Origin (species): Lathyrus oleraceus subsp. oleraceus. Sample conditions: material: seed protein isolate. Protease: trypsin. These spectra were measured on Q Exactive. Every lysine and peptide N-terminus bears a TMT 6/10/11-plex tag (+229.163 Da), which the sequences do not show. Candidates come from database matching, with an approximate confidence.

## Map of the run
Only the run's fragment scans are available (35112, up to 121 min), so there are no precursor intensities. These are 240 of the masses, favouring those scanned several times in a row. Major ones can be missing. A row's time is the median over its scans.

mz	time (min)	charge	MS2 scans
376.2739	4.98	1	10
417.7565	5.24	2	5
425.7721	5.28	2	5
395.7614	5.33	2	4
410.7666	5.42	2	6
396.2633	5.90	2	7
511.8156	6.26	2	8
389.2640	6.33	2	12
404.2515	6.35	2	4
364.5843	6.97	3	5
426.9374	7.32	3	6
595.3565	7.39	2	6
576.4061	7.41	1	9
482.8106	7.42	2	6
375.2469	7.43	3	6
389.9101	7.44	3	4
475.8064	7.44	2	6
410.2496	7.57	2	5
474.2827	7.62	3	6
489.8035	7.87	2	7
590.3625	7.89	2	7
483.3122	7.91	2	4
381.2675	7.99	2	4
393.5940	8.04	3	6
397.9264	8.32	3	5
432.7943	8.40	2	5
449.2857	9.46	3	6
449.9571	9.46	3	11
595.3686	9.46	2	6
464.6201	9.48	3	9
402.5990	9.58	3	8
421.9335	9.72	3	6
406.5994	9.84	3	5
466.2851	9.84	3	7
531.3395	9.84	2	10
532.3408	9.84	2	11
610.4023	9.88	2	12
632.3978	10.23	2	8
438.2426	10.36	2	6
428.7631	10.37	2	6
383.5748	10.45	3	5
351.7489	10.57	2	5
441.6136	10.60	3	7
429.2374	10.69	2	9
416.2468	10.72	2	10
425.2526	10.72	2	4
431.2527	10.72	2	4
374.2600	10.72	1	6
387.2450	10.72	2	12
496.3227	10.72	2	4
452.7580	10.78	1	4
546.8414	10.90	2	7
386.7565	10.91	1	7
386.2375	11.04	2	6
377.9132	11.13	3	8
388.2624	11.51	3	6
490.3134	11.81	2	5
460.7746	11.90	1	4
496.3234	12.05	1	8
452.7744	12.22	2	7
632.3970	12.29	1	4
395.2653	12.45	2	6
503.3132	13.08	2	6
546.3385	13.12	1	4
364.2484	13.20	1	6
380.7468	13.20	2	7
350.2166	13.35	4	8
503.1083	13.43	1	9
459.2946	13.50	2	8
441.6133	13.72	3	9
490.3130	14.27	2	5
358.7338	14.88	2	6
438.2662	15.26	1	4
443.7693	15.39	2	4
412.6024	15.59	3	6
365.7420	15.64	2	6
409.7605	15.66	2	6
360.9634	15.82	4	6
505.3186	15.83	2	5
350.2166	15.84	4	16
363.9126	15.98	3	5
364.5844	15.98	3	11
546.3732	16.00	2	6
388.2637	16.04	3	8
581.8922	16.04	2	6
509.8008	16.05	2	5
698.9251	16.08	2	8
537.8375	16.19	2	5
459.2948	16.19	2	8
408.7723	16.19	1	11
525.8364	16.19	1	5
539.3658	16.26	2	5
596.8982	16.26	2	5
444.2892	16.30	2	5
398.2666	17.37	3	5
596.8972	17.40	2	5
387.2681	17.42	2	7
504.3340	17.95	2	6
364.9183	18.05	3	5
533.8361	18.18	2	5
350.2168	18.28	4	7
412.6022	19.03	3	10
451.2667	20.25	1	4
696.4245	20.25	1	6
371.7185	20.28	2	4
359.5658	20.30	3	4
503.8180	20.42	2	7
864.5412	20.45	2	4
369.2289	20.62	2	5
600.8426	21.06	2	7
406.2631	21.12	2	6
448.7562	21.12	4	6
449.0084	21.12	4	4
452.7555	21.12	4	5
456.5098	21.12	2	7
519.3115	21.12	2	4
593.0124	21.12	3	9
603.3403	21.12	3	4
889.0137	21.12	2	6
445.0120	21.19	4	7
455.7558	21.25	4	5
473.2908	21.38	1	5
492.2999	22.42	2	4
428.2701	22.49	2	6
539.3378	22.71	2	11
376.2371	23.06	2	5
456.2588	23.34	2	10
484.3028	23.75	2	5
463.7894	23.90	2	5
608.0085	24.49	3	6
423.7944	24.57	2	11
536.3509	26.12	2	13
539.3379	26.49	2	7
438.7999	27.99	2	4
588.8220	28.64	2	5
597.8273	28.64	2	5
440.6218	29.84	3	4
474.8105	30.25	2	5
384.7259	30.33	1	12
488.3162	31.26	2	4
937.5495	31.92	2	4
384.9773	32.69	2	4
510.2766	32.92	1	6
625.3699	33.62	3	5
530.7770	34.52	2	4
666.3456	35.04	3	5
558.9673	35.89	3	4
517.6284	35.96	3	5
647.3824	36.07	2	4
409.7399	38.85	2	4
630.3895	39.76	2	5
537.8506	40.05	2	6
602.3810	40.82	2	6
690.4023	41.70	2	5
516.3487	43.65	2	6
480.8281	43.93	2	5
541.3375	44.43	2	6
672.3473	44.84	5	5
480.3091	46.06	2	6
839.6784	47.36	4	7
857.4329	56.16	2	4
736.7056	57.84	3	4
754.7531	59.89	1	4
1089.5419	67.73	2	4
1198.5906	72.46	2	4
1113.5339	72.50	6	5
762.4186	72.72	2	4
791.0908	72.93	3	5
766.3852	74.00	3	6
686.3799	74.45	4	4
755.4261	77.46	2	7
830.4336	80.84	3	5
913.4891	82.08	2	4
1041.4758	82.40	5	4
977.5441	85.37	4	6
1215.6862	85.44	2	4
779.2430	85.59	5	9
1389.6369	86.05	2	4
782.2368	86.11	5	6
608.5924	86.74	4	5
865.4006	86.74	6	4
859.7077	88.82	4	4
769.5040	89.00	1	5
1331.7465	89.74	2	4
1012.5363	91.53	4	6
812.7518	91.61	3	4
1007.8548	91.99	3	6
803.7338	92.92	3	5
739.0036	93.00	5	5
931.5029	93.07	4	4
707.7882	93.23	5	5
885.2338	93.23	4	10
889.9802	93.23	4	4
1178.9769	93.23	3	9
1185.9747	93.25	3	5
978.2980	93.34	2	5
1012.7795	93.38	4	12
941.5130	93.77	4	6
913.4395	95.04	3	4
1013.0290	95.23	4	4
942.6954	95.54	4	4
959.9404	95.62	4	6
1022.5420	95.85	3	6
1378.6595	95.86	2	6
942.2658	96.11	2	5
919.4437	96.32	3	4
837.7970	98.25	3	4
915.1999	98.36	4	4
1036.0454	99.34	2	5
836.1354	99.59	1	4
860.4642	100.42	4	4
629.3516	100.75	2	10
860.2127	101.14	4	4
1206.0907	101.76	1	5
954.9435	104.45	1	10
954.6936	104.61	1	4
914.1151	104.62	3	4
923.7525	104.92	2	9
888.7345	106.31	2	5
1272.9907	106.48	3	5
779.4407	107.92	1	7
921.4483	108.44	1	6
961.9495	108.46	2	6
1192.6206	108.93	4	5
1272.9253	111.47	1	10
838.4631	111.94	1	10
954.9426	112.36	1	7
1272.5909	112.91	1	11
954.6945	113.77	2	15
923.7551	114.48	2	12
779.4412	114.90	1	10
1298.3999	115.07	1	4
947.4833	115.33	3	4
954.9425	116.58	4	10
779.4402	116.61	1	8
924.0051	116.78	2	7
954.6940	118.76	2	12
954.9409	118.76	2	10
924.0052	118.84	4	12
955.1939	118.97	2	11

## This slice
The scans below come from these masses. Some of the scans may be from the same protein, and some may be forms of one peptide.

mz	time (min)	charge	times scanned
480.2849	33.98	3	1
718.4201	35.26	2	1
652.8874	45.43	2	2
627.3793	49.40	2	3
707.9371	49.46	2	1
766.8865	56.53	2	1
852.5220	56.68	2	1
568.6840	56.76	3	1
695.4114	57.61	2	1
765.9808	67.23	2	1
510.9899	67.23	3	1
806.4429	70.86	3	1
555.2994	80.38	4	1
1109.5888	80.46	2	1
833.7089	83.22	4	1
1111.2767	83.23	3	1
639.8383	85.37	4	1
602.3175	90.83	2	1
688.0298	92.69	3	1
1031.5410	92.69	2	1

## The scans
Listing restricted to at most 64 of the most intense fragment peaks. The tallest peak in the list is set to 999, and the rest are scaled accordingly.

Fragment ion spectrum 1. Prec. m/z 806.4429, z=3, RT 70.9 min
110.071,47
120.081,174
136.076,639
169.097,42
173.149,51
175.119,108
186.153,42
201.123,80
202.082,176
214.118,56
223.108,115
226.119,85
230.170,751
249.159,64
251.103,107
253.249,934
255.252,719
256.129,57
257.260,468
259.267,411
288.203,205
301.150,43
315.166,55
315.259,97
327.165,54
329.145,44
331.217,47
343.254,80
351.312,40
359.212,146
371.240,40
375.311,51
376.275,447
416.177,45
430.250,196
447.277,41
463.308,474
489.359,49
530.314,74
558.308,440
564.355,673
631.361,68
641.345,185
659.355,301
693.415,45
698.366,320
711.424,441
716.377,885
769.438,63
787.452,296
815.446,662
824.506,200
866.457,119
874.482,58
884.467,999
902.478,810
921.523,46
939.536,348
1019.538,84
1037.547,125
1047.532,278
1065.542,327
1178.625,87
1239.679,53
Fragment annotation:
- 120.081: F immonium
- 136.076: Y immonium
- 201.123: int IS
- 202.082: int SN
- 214.118: int NV
- 223.108: int SY-CO
- 230.170: intact tag
- 251.103: int SY
- 301.150: int AQT
- 315.166: int ISN
- 329.145: int NVD
- 331.217: a1
- 359.212: b1
- 376.275: y1
- 416.177: int SNVD
- 430.250: b2
- 463.308: y2
- 530.314: a3
- 558.308: b3
- 564.355: y3
- 631.361: a4
- 641.345: b4-H2O
- 659.355: b4
- 693.415: y4-H2O
- 698.366: b5-H2O
- 711.424: y4
- 716.377: b5
- 787.452: a6
- 815.446: b6
- 824.506: y5
- 874.482: a7
- 884.467: b7-H2O
- 902.478: b7
- 921.523: y6-H2O
- 939.536: y6
- 1037.547: a8
- 1047.532: b8-H2O
- 1065.542: b8
- 1178.625: b9
- 1239.679: y9
Peptide candidates:
1. EAQTGVSYISNVDLFTSK (prob. 90%)
Protein: Fe2OG dioxygenase domain-containing protein (KIW84_061262, A0A9D4W1Y6)

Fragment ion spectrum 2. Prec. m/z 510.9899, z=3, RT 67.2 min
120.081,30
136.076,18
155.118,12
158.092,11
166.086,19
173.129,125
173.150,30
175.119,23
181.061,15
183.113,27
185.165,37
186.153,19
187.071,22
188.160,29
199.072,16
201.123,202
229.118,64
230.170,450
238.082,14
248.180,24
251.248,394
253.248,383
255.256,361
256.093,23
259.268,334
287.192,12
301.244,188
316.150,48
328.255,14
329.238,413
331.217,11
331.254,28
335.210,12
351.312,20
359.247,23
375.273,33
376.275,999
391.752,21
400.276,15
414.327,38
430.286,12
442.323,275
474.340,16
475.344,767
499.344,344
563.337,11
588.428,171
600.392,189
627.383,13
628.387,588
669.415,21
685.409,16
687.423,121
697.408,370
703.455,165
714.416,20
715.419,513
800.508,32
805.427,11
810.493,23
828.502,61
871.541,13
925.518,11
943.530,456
Fragment annotation:
- 173.129: int SL-CO
- 183.113: int SL-H2O
- 187.071: int GE
- 201.123: int SL
- 229.118: int LD
- 230.170: intact tag
- 301.244: a1
- 316.150: int SLD
- 329.238: b1
- 359.247: y1-NH3
- 376.275: y1
- 414.327: a2
- 442.323: b2
- 475.344: y2
- 499.344: b3
- 588.428: y3
- 600.392: a4
- 628.387: b4
- 687.423: a5
- 697.408: b5-H2O
- 703.455: y4
- 715.419: b5
- 800.508: a6
- 810.493: b6-H2O
- 828.502: b6
- 925.518: b7-H2O
- 943.530: b7
Peptide candidates:
1. VLGESLDLVK (prob. 99%)
Protein: glutathione transferase (GST, Q76KW1)

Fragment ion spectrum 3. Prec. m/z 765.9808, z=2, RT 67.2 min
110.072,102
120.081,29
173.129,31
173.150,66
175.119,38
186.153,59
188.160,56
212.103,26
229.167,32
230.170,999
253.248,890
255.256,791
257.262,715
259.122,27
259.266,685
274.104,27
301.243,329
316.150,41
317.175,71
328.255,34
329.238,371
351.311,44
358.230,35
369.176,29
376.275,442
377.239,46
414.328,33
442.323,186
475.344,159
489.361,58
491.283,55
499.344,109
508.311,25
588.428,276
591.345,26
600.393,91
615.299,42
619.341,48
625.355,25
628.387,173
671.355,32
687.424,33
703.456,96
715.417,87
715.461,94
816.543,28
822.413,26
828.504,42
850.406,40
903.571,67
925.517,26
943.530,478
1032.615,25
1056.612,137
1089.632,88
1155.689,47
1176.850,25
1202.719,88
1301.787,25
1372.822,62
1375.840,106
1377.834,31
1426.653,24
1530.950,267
The same neutral mass as scan 2, at another charge and at about the same time. Shared peaks include scan 2's b4, b5, b6, b7, y1, y2, y3 and y4.
Fragment annotation:
- 230.170: intact tag
- 274.104: int GES
- 301.243: a1
- 316.150: int SLD
- 329.238: b1
- 376.275: y1
- 414.328: a2
- 442.323: b2
- 475.344: y2
- 499.344: b3
- 588.428: y3
- 600.393: a4
- 628.387: b4
- 687.424: a5
- 703.456: y4
- 715.417: b5
- 816.543: y5
- 828.504: b6
- 903.571: y6
- 925.517: b7-H2O
- 943.530: b7
- 1032.615: y7
- 1056.612: b8
- 1089.632: y8
- 1155.689: b9
- 1202.719: y9
- 1530.950: prec
Peptide candidates:
1. VLGESLDLVK (prob. 99%)
Protein: glutathione transferase (GST, Q76KW1)

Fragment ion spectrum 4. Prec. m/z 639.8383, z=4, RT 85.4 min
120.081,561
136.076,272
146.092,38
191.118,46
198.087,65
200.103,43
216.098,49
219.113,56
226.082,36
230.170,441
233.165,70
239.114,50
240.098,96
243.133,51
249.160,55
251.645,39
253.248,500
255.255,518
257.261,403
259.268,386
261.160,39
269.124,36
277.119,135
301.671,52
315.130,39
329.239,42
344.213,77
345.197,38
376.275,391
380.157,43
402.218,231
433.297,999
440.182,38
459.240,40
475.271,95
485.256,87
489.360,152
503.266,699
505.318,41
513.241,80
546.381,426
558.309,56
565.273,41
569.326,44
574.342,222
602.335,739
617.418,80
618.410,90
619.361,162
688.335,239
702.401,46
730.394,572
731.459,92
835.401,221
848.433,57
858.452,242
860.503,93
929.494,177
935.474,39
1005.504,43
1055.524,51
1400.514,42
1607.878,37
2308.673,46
Fragment annotation:
- 120.081: F immonium
- 136.076: Y immonium
- 191.118: int AF-CO
- 198.087: int AGS-H2O
- 200.103: int QA
- 216.098: int AGS
- 219.113: int AF
- 230.170: intact tag
- 243.133: int LE
- 277.119: int FE
- 315.130: int ENA
- 376.275: y1
- 402.218: b2
- 433.297: y2
- 440.182: int FEY
- 475.271: a3
- 485.256: b3-H2O
- 503.266: b3
- 546.381: y3
- 574.342: a4
- 602.335: b4
- 617.418: y4
- 702.401: a5
- 730.394: b5
- 731.459: y5
- 858.452: b6
- 860.503: y6
- 929.494: b7
- 1055.524: b9-H2O
Peptide candidates:
1. GDTVQQAGSAFEYLENALGK (prob. 99%)
Protein: glutathione transferase (GST, Q76KW1)

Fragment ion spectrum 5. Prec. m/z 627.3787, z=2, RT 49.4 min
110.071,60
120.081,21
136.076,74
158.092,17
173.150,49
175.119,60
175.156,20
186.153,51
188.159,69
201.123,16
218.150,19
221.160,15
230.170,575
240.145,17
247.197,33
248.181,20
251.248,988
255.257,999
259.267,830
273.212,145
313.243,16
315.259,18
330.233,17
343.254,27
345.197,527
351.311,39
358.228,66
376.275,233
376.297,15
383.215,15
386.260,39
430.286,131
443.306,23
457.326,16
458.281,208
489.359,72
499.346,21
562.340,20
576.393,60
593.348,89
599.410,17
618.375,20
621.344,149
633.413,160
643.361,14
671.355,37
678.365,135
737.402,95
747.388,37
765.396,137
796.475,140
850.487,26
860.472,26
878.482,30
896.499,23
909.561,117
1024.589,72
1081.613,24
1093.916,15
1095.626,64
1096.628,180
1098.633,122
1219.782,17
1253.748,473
Fragment annotation:
- 136.076: Y immonium
- 230.170: intact tag
- 345.197: b1
- 376.275: y1
- 430.286: a2
- 458.281: b2
- 489.359: y2
- 576.393: y3
- 593.348: a3
- 618.375: prec-H2O^2
- 621.344: b3
- 633.413: y4
- 678.365: b4
- 737.402: a5
- 747.388: b5-H2O
- 765.396: b5
- 796.475: y5
- 850.487: a6
- 860.472: b6-H2O
- 878.482: b6
- 909.561: y6
- 1253.748: prec
Peptide candidates:
1. DLYGSLK (prob. 99%)
Protein: glutathione transferase (GST, Q76KW1)

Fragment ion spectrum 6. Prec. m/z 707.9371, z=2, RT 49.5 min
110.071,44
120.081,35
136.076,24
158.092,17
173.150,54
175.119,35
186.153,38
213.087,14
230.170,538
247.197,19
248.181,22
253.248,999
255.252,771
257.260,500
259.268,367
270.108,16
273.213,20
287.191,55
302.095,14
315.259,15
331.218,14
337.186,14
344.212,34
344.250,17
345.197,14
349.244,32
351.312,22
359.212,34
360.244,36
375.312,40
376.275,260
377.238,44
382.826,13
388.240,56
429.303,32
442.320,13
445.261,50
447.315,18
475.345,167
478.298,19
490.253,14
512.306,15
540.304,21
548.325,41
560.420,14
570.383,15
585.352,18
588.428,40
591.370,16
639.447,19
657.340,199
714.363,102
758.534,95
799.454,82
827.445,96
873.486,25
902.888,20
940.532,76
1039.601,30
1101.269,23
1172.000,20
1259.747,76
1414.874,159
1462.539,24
Fragment annotation:
- 230.170: intact tag
- 270.108: int GPD
- 287.191: b1
- 360.244: a2
- 376.275: y1
- 388.240: b2
- 445.261: b3
- 475.345: y2
- 588.428: y3
- 657.340: b5
- 714.363: b6
- 758.534: y5
- 799.454: a7
- 827.445: b7
- 940.532: b8
- 1039.601: b9
- 1414.874: prec
Peptide candidates:
1. GTGPDGLIVK (prob. 99%)
Protein: Acetyltransferase component of pyruvate dehydrogenase complex (KIW84_045811, A0A9D5AXP6)

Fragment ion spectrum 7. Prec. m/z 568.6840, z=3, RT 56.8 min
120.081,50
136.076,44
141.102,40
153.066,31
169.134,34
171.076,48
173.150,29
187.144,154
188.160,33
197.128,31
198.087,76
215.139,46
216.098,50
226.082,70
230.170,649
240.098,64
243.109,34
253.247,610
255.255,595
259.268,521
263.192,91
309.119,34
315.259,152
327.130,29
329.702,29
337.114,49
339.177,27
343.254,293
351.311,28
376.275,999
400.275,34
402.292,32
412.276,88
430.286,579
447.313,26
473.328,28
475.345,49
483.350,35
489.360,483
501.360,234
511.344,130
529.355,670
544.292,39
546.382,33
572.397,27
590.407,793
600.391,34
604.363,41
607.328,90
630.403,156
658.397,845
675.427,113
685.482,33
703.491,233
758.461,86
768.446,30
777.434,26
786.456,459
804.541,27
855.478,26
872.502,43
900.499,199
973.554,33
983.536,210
Fragment annotation:
- 187.144: int TL-CO
- 197.128: int TL-H2O
- 198.087: int NT-H2O
- 215.139: int TL
- 216.098: int NT
- 230.170: intact tag
- 243.109: int QN
- 315.259: a1
- 343.254: b1
- 376.275: y1
- 402.292: a2
- 412.276: b2-H2O
- 430.286: b2
- 489.360: y2
- 501.360: a3
- 511.344: b3-H2O
- 529.355: b3
- 572.397: y3-H2O
- 590.407: y3
- 630.403: a4
- 658.397: b4
- 685.482: y4-H2O
- 703.491: y4
- 758.461: a5
- 768.446: b5-H2O
- 786.456: b5
- 804.541: y5
- 872.502: a6
- 900.499: b6
- 983.536: b7-H2O
Peptide candidates:
1. ISVEQNTLTIK (prob. 99%)
Protein: Heat shock 22 kDa protein, mitochondrial (HSP22, P46254)

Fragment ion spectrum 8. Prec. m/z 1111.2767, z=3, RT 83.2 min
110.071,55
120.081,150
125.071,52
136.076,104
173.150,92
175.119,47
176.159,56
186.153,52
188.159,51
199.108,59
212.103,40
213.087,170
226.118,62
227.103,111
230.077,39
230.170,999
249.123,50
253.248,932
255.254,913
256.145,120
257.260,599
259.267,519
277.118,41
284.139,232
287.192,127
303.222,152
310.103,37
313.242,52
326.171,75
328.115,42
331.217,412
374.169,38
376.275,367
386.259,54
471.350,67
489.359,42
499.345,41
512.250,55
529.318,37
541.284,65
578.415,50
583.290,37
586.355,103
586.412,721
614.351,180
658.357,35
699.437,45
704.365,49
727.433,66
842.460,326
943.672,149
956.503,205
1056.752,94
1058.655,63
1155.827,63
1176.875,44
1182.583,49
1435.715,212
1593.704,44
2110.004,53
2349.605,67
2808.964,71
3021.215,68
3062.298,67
Fragment annotation:
- 120.081: F immonium
- 136.076: Y immonium
- 230.170: intact tag
- 303.222: a1
- 326.171: int PDL
- 328.115: int DDP
- 331.217: b1
- 374.169: int PEF
- 376.275: y1
- 471.350: y2-H2O
- 489.359: y2
- 512.250: int PWID
- 578.415: y6^2
- 586.355: a3
- 586.412: y3
- 614.351: b3
- 699.437: a4
- 727.433: b4
- 842.460: b5
- 943.672: y4
- 956.503: b6
- 1056.752: y5
- 1155.827: y6
Peptide candidates:
1. TPWIDNPEFEDDPDLYVLKPIK (prob. 95%)
2. TPWLDNPEFEDDPDLYVLKPIK (prob. 5%)
Leucine and isoleucine cannot be told apart here.
Protein: Calreticulin (KIW84_075632, A0A9D4VVH6)

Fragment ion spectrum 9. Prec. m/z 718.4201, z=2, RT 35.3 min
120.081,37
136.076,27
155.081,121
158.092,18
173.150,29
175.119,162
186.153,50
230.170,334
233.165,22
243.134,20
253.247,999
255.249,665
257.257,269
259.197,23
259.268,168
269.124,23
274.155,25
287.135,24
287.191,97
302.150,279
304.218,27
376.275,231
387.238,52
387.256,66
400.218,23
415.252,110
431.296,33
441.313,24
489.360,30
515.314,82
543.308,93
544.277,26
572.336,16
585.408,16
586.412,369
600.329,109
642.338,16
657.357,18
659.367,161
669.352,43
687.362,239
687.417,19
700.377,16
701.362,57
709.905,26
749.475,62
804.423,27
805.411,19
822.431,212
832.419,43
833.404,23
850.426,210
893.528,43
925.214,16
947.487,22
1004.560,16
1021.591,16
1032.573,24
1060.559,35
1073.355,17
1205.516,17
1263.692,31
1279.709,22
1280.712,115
Fragment annotation:
- 136.076: Y immonium
- 230.170: intact tag
- 259.197: a1
- 287.191: b1
- 376.275: y1
- 387.256: a2
- 415.252: b2
- 489.360: y2
- 515.314: a3
- 543.308: b3
- 572.336: a4
- 586.412: y3
- 600.329: b4
- 659.367: a5
- 669.352: b5-H2O
- 687.362: b5
- 709.905: prec-NH3^2
- 749.475: y4
- 822.431: a6
- 832.419: b6-H2O
- 833.404: b6-NH3
- 850.426: b6
- 893.528: y6
- 1004.560: y7-NH3
- 1021.591: y7
- 1032.573: a8
- 1060.559: b8
Peptide candidates:
1. GQQGSYPIK (prob. 99%)
Protein: Protein transport protein Sec61 subunit alpha (KIW84_042921, A0A9D4XFV2)

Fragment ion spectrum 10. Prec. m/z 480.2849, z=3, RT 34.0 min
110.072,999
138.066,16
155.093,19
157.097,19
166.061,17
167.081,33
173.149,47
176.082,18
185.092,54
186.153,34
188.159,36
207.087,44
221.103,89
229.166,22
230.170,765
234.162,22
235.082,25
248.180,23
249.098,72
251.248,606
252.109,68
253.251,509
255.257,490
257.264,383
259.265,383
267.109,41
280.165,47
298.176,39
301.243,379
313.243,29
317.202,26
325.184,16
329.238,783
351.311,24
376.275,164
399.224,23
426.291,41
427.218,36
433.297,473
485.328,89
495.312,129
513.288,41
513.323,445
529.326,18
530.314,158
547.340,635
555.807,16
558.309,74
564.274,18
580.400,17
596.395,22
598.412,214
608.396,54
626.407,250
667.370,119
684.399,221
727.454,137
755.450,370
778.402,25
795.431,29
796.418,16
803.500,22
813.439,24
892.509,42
Fragment annotation:
- 110.072: H immonium
- 157.097: int PS-CO
- 167.081: int PS-H2O
- 185.092: int PS
- 230.170: intact tag
- 249.098: int EH-H2O
- 252.109: int HN
- 267.109: int EH
- 280.165: int PSL-H2O
- 298.176: int PSL
- 301.243: a1
- 329.238: b1
- 376.275: y1
- 426.291: b2
- 427.218: int PSLE
- 433.297: y2
- 485.328: a3
- 495.312: b3-H2O
- 513.323: b3
- 529.326: y3-H2O
- 530.314: y3-NH3
- 547.340: y3
- 555.807: y8^2
- 564.274: int PSLEH
- 598.412: a4
- 608.396: b4-H2O
- 626.407: b4
- 667.370: y4-NH3
- 684.399: y4
- 727.454: a5
- 755.450: b5
- 795.431: y5-H2O
- 796.418: y5-NH3
- 813.439: y5
- 892.509: b6
Peptide candidates:
1. VPSLEHNGK (prob. 99%)
Protein: glutathione transferase (GST, Q76KW1)

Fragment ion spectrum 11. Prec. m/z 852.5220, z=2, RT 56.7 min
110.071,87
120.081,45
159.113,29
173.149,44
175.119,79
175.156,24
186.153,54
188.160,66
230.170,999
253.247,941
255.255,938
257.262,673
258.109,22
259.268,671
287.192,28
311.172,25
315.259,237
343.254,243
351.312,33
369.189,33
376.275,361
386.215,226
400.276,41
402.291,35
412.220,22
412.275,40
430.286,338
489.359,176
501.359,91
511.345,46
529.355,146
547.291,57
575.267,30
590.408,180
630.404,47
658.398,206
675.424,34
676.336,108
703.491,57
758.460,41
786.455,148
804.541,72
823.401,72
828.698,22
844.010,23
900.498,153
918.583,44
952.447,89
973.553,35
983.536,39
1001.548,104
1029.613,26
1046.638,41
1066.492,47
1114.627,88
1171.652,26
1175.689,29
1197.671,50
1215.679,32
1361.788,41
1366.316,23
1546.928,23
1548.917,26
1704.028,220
Same neutral mass as scan 7, at another charge and at about the same time. Recurring here: scan 7's b4, b5, b6, y1, y2, y3, y4 and y5.
Fragment annotation:
- 230.170: intact tag
- 315.259: a1
- 343.254: b1
- 376.275: y1
- 402.291: a2
- 412.275: b2-H2O
- 430.286: b2
- 489.359: y2
- 501.359: a3
- 511.345: b3-H2O
- 529.355: b3
- 590.408: y3
- 630.404: a4
- 658.398: b4
- 703.491: y4
- 758.460: a5
- 786.455: b5
- 804.541: y5
- 844.010: prec-NH3^2
- 900.498: b6
- 918.583: y6
- 973.553: a7
- 983.536: b7-H2O
- 1001.548: b7
- 1029.613: y7-NH3
- 1046.638: y7
- 1114.627: b8
- 1175.689: y8
- 1197.671: b9-H2O
- 1215.679: b9
- 1361.788: y10
- 1704.028: prec
Peptide candidates:
1. ISVEQNTLTIK (prob. 99%)
Protein: Heat shock 22 kDa protein, mitochondrial (HSP22, P46254)

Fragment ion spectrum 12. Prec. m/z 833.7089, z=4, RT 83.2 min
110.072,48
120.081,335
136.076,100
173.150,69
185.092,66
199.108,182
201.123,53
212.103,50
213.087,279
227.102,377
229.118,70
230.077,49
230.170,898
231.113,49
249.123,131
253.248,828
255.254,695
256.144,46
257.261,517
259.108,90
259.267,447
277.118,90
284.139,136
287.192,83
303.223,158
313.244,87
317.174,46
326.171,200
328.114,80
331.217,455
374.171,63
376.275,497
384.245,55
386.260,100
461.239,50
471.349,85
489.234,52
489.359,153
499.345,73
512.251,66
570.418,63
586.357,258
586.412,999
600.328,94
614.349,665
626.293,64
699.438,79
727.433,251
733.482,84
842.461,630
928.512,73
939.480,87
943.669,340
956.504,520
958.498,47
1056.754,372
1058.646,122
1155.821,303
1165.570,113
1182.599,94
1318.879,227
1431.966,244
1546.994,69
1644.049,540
The same neutral mass as scan 8, at another charge and at about the same time. The peaks in common include that scan's b5, b6, y1, y2, y3, y4, y5 and y6.
Fragment annotation:
- 120.081: F immonium
- 136.076: Y immonium
- 185.092: int DP-CO
- 199.108: int PE-CO
- 201.123: int ID-CO
- 212.103: int NP
- 213.087: int DP
- 227.102: int PE
- 229.118: int ID
- 230.077: int DN
- 230.170: intact tag
- 249.123: int EF-CO
- 256.144: int PW-CO
- 259.108: int EF-H2O
- 277.118: int EF
- 284.139: int PW
- 303.223: a1
- 326.171: int PDL
- 328.114: int DDP
- 331.217: b1
- 374.171: int PEF
- 376.275: y1
- 471.349: y2-H2O
- 489.234: int PDLY
- 489.359: y2
- 512.251: int PWID
- 570.418: int VLK
- 586.357: a3
- 586.412: y3
- 614.349: b3
- 626.293: int PWIDN
- 699.438: a4
- 727.433: b4
- 733.482: int YVLK
- 842.461: b5
- 928.512: a6
- 939.480: b6-NH3
- 943.669: y4
- 956.504: b6
- 1056.754: y5
- 1155.821: y6
- 1165.570: b8-NH3
- 1182.599: b8
- 1318.879: y7
- 1431.966: y8
- 1546.994: y9
- 1644.049: y10
Peptide candidates:
1. TPWIDNPEFEDDPDLYVLKPIK (prob. 95%)
2. TPWLDNPEFEDDPDLYVLKPIK (prob. 5%)
Leucine and isoleucine cannot be told apart here.
Protein: Calreticulin (KIW84_075632, A0A9D4VVH6)

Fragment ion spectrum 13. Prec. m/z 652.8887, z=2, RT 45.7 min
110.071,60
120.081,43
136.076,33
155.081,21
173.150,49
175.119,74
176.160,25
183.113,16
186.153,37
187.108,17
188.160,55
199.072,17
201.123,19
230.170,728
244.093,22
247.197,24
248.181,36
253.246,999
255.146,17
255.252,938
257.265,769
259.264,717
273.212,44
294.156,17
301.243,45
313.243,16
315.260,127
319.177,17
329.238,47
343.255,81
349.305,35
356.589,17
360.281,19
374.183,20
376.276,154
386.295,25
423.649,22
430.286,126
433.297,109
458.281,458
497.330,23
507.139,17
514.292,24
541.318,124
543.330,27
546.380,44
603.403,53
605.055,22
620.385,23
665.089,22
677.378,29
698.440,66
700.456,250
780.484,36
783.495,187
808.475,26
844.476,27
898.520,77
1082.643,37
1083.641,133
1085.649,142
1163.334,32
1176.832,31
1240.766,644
Fragment annotation:
- 230.170: intact tag
- 315.260: a1
- 343.255: b1
- 376.276: y1
- 430.286: a2
- 433.297: y2
- 458.281: b2
- 541.318: b3-CH4SO
- 546.380: y3
- 603.403: y4
- 700.456: y5
- 783.495: y6-CH4SO
- 808.475: b6-CH4SO
- 898.520: y7-CH4SO
Peptide candidates:
1. LDM(+15.99)PGLGK (prob. 99%)
Protein: Heat shock 22 kDa protein, mitochondrial (HSP22, P46254)

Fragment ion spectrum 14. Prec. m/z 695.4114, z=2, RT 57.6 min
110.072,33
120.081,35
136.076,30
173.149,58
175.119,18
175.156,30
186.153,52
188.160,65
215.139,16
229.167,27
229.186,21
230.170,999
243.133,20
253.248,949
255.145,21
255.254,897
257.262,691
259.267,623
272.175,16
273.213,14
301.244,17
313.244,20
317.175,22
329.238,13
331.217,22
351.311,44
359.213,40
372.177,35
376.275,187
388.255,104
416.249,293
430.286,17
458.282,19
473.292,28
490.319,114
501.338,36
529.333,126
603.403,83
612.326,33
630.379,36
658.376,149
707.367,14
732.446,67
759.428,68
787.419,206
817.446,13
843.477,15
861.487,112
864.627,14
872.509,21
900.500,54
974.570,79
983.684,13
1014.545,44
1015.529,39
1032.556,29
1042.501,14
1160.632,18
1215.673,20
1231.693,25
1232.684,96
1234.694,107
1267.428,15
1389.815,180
Fragment annotation:
- 230.170: intact tag
- 372.177: int IEE
- 376.275: y1
- 388.255: a1
- 416.249: b1
- 473.292: y2-NH3
- 490.319: y2
- 501.338: a2
- 529.333: b2
- 603.403: y3
- 630.379: a3
- 658.376: b3
- 732.446: y4
- 759.428: a4
- 787.419: b4
- 843.477: y5-H2O
- 861.487: y5
- 872.509: a5
- 900.500: b5
- 974.570: y6
- 1014.545: b6
- 1389.815: prec
Peptide candidates:
1. WIEELNK (prob. 99%)
Protein: glutathione transferase (GST, Q76KW1)

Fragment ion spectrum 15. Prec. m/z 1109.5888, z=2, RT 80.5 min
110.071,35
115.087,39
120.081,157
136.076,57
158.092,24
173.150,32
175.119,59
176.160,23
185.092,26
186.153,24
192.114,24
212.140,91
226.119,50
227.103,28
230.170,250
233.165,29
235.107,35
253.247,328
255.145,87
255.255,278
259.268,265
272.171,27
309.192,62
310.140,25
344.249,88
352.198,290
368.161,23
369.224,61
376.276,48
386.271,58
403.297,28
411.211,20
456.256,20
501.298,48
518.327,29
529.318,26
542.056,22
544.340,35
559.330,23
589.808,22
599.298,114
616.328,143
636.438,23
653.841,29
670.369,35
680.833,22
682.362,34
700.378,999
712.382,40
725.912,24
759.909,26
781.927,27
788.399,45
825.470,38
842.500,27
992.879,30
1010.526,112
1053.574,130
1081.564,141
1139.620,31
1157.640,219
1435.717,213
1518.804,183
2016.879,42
Fragment annotation:
- 120.081: F immonium
- 158.092: y1-NH3
- 175.119: y1
- 185.092: int SP
- 230.170: intact tag
- 235.107: int FS
- 255.145: y2-NH3
- 272.171: y2
- 352.198: y3-NH3
- 369.224: y3
- 386.271: b1
- 456.256: y4
- 501.298: b2
- 599.298: b3-NH3
- 616.328: b3
- 682.362: y6-H2O
- 700.378: y6
- 712.382: b4-NH3
- 759.909: b11^2
- 825.470: b5-NH3
- 842.500: b5
- 1139.620: b8-H2O
- 1157.640: b8
- 1518.804: b11
Peptide candidates:
1. RDDLLLSDVFDPFSPPR (prob. 99%)
Protein: Heat shock 22 kDa protein, mitochondrial (HSP22, P46254)

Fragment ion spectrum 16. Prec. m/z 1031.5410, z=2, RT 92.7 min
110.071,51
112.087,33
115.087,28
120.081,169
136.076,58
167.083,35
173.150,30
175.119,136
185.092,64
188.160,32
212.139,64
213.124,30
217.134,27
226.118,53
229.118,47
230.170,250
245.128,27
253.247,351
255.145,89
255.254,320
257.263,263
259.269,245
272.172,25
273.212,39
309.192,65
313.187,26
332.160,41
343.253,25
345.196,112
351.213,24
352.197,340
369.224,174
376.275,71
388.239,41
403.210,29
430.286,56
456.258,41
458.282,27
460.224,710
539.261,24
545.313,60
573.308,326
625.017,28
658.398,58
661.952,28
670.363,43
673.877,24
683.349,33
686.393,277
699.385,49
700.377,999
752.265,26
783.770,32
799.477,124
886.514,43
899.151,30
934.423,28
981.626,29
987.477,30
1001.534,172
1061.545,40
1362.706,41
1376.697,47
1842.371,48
Relative to scan 15, this peptide measures about 156.10 Da lighter. Shared peaks include that scan's y1, y2, y3, y4 and y6. Shifted by that mass: that scan's b2 to 345.196 (b1 here), b3 to 460.224 (b2 here), b5 to 686.393 (b4 here), b8 to 1001.534 (b7 here), b11 to 1362.706 (b10 here).
Fragment annotation:
- 112.087: R-NH3 immonium
- 120.081: F immonium
- 167.083: int SP-H2O
- 175.119: y1
- 185.092: int SP
- 217.134: int PF-CO
- 229.118: int DL
- 230.170: intact tag
- 245.128: int PF
- 255.145: y2-NH3
- 272.172: y2
- 332.160: int PFS
- 345.196: b1
- 351.213: y3-H2O
- 352.197: y3-NH3
- 369.224: y3
- 456.258: y4
- 460.224: b2
- 545.313: a3
- 573.308: b3
- 658.398: a4
- 683.349: y6-NH3
- 686.393: b4
- 700.377: y6
- 799.477: b5
- 886.514: b6
- 1001.534: b7
- 1061.545: y9
- 1362.706: b10
- 1376.697: y12
Peptide candidates:
1. DDLLLSDVFDPFSPPR (prob. 99%)
Protein: Heat shock 22 kDa protein, mitochondrial (HSP22, P46254)

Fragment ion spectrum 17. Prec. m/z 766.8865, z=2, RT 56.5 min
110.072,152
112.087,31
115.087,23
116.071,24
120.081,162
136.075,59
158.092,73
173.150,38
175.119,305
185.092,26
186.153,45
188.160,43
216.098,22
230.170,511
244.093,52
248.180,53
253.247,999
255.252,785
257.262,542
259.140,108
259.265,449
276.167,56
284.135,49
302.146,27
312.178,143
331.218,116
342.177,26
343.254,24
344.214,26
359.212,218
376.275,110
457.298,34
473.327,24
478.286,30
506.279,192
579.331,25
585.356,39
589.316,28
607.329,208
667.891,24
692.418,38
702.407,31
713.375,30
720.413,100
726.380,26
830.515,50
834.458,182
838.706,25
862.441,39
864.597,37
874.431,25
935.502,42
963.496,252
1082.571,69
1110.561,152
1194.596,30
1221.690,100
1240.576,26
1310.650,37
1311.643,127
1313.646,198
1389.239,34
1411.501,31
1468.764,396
Fragment annotation:
- 112.087: R-NH3 immonium
- 120.081: F immonium
- 158.092: y1-NH3
- 175.119: y1
- 230.170: intact tag
- 259.140: y2-NH3
- 276.167: y2
- 331.218: a1
- 359.212: b1
- 478.286: a2
- 506.279: b2
- 579.331: a3
- 589.316: b3-H2O
- 607.329: b3
- 692.418: a4
- 702.407: b4-H2O
- 720.413: b4
- 834.458: b5
- 862.441: y7-CH4SO
- 935.502: a6
- 963.496: b6
- 1082.571: a7
- 1110.561: b7
- 1240.576: b8-NH3
Peptide candidates:
1. EFTLNEFM(+15.99)TR (prob. 99%)
Protein: Fe2OG dioxygenase domain-containing protein (KIW84_061262, A0A9D4W1Y6)

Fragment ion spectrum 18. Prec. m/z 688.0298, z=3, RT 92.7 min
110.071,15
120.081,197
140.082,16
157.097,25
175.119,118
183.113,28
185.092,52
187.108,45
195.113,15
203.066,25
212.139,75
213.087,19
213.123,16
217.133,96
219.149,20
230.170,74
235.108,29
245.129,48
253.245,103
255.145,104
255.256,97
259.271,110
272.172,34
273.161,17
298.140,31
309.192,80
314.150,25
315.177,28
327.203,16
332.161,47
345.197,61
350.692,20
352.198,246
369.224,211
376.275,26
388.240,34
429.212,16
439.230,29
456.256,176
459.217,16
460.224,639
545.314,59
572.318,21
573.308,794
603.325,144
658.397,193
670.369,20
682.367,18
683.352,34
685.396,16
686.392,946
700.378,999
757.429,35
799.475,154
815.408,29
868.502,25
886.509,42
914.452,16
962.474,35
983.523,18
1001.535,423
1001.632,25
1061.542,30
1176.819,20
Same neutral mass as scan 16, in a different charge state and at about the same time. Shared peaks include scan 16's b6, b7, y1, y2, y3, y4, y6 and y9.
Fragment annotation:
- 120.081: F immonium
- 157.097: int SP-CO
- 175.119: y1
- 185.092: int SP
- 195.113: int PP
- 203.066: int SD
- 213.087: int DP
- 217.133: int PF-CO
- 230.170: intact tag
- 235.108: int FS
- 245.129: int PF
- 255.145: y2-NH3
- 272.172: y2
- 314.150: int PFS-H2O
- 332.161: int PFS
- 345.197: b1
- 350.692: y6^2
- 352.198: y3-NH3
- 369.224: y3
- 429.212: int PFSP
- 439.230: y4-NH3
- 456.256: y4
- 460.224: b2
- 545.314: a3
- 573.308: b3
- 603.325: y5
- 658.397: a4
- 682.367: y6-H2O
- 683.352: y6-NH3
- 686.392: b4
- 700.378: y6
- 799.475: b5
- 815.408: y7
- 868.502: b6-H2O
- 886.509: b6
- 962.474: y8
- 983.523: b7-H2O
- 1001.535: b7
- 1061.542: y9
Peptide candidates:
1. DDLLLSDVFDPFSPPR (prob. 99%)
Protein: Heat shock 22 kDa protein, mitochondrial (HSP22, P46254)

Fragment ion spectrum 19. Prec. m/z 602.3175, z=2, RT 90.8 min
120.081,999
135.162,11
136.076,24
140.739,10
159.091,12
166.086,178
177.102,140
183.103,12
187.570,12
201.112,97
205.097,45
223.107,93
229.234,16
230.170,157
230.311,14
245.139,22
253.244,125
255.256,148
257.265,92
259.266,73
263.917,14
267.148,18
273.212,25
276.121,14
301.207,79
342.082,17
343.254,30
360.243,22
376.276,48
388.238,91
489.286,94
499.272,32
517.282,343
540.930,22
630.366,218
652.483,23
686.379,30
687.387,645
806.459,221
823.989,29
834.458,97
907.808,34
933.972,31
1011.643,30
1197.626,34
Fragment annotation:
- 120.081: F immonium
- 166.086: y1
- 205.097: y2-H2O
- 223.107: y2
- 230.170: intact tag
- 273.212: a1
- 301.207: b1
- 360.243: a2
- 388.238: b2
- 489.286: a3
- 499.272: b3-H2O
- 517.282: b3
- 630.366: b4
- 687.387: b5
- 806.459: a6
- 834.458: b6
Peptide candidates:
1. ASELGFFGF (prob. 99%)
Protein: Protein transport protein Sec61 subunit alpha (KIW84_042921, A0A9D4XFV2)

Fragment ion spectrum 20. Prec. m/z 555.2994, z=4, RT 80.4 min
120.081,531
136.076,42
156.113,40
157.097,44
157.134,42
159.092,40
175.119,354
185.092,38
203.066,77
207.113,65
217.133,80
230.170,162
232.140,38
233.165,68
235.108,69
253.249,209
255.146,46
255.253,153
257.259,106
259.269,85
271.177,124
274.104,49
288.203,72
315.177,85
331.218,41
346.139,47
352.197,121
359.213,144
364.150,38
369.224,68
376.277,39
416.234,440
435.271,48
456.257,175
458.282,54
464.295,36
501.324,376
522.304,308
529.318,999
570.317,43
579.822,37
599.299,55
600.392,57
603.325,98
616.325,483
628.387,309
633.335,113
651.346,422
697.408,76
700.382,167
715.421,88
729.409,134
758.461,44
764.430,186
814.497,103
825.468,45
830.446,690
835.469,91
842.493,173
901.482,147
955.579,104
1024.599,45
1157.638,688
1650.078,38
Same neutral mass as scan 15, at another charge and at about the same time. The peaks in common include scan 15's b3, b5, b8, y1, y3, y4 and y6.
Fragment annotation:
- 120.081: F immonium
- 175.119: y1
- 230.170: intact tag
- 255.146: y2-NH3
- 352.197: y3-NH3
- 369.224: y3
- 456.257: y4
- 570.317: b8-H2O^2
- 599.299: b3-NH3
- 603.325: y5
- 616.325: b3
- 700.382: y6
- 729.409: b4
- 814.497: a5
- 825.468: b5-NH3
- 842.493: b5
- 955.579: b6
- 1024.599: b7-H2O
- 1157.638: b8
Peptide candidates:
1. RDDLLLSDVFDPFSPPR (prob. 99%)
Protein: Heat shock 22 kDa protein, mitochondrial (HSP22, P46254)
Looks chimeric with: EGLVSDAIESFIR (3+, m/z 555.64): y2 288.203, b2 416.234, y3 435.271, y4 522.304, b3 529.318, b4 628.387, y5 651.346, b5 715.421, y6 764.430, b6 830.446, y7 835.469, b7 901.482

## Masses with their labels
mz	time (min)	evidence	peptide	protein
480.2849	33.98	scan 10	VPSLEHNGK	GST
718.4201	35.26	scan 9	GQQGSYPIK	Protein transport protein Sec61 subunit alpha (A0A9D4XFV2)
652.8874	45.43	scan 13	LDM(+15.99)PGLGK	HSP22
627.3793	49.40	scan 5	DLYGSLK	GST
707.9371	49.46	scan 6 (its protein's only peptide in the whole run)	GTGPDGLIVK	Acetyltransferase component of pyruvate dehydrogenase complex (A0A9D5AXP6) (rests on one peptide)
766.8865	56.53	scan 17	EFTLNEFM(+15.99)TR	Fe2OG dioxygenase domain-containing protein (A0A9D4W1Y6)
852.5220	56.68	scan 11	ISVEQNTLTIK	HSP22
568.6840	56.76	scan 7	ISVEQNTLTIK	HSP22
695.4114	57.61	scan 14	WIEELNK	GST
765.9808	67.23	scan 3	VLGESLDLVK	GST
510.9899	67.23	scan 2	VLGESLDLVK	GST
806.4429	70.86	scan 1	EAQTGVSYISNVDLFTSK	Fe2OG dioxygenase domain-containing protein (A0A9D4W1Y6)
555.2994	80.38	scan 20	RDDLLLSDVFDPFSPPR	HSP22
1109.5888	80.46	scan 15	RDDLLLSDVFDPFSPPR	HSP22
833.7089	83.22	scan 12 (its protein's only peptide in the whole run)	TPWIDNPEFEDDPDLYVLKPIK	Calreticulin (A0A9D4VVH6) (rests on one peptide)
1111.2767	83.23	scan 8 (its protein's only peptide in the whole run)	TPWIDNPEFEDDPDLYVLKPIK	Calreticulin (A0A9D4VVH6) (rests on one peptide)
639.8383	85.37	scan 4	GDTVQQAGSAFEYLENALGK	GST
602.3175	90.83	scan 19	ASELGFFGF	Protein transport protein Sec61 subunit alpha (A0A9D4XFV2)
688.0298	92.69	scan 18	DDLLLSDVFDPFSPPR	HSP22
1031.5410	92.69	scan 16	DDLLLSDVFDPFSPPR	HSP22

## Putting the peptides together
- Scans 1 and 17: 2 peptides of Fe2OG dioxygenase domain-containing protein (KIW84_061262, A0A9D4W1Y6). These scans cover residues 131-148 and 338-347 of its 364 residues.
- Scans 2, 3, 4, 5, 10 and 14: 5 peptides of glutathione transferase (GST, Q76KW1). These scans cover residues 76-94, 129-155 and 202-208 of its 234 residues.
- Scans 7, 11, 13, 15, 16, 18 and 20: 4 peptides of Heat shock 22 kDa protein, mitochondrial (HSP22, P46254). These scans cover residues 61-77, 116-123 and 128-138 of its 202 residues.
- Scans 9 and 19: 2 peptides of Protein transport protein Sec61 subunit alpha (KIW84_042921, A0A9D4XFV2). These scans cover residues 277-285 and 468-476 of its 476 residues.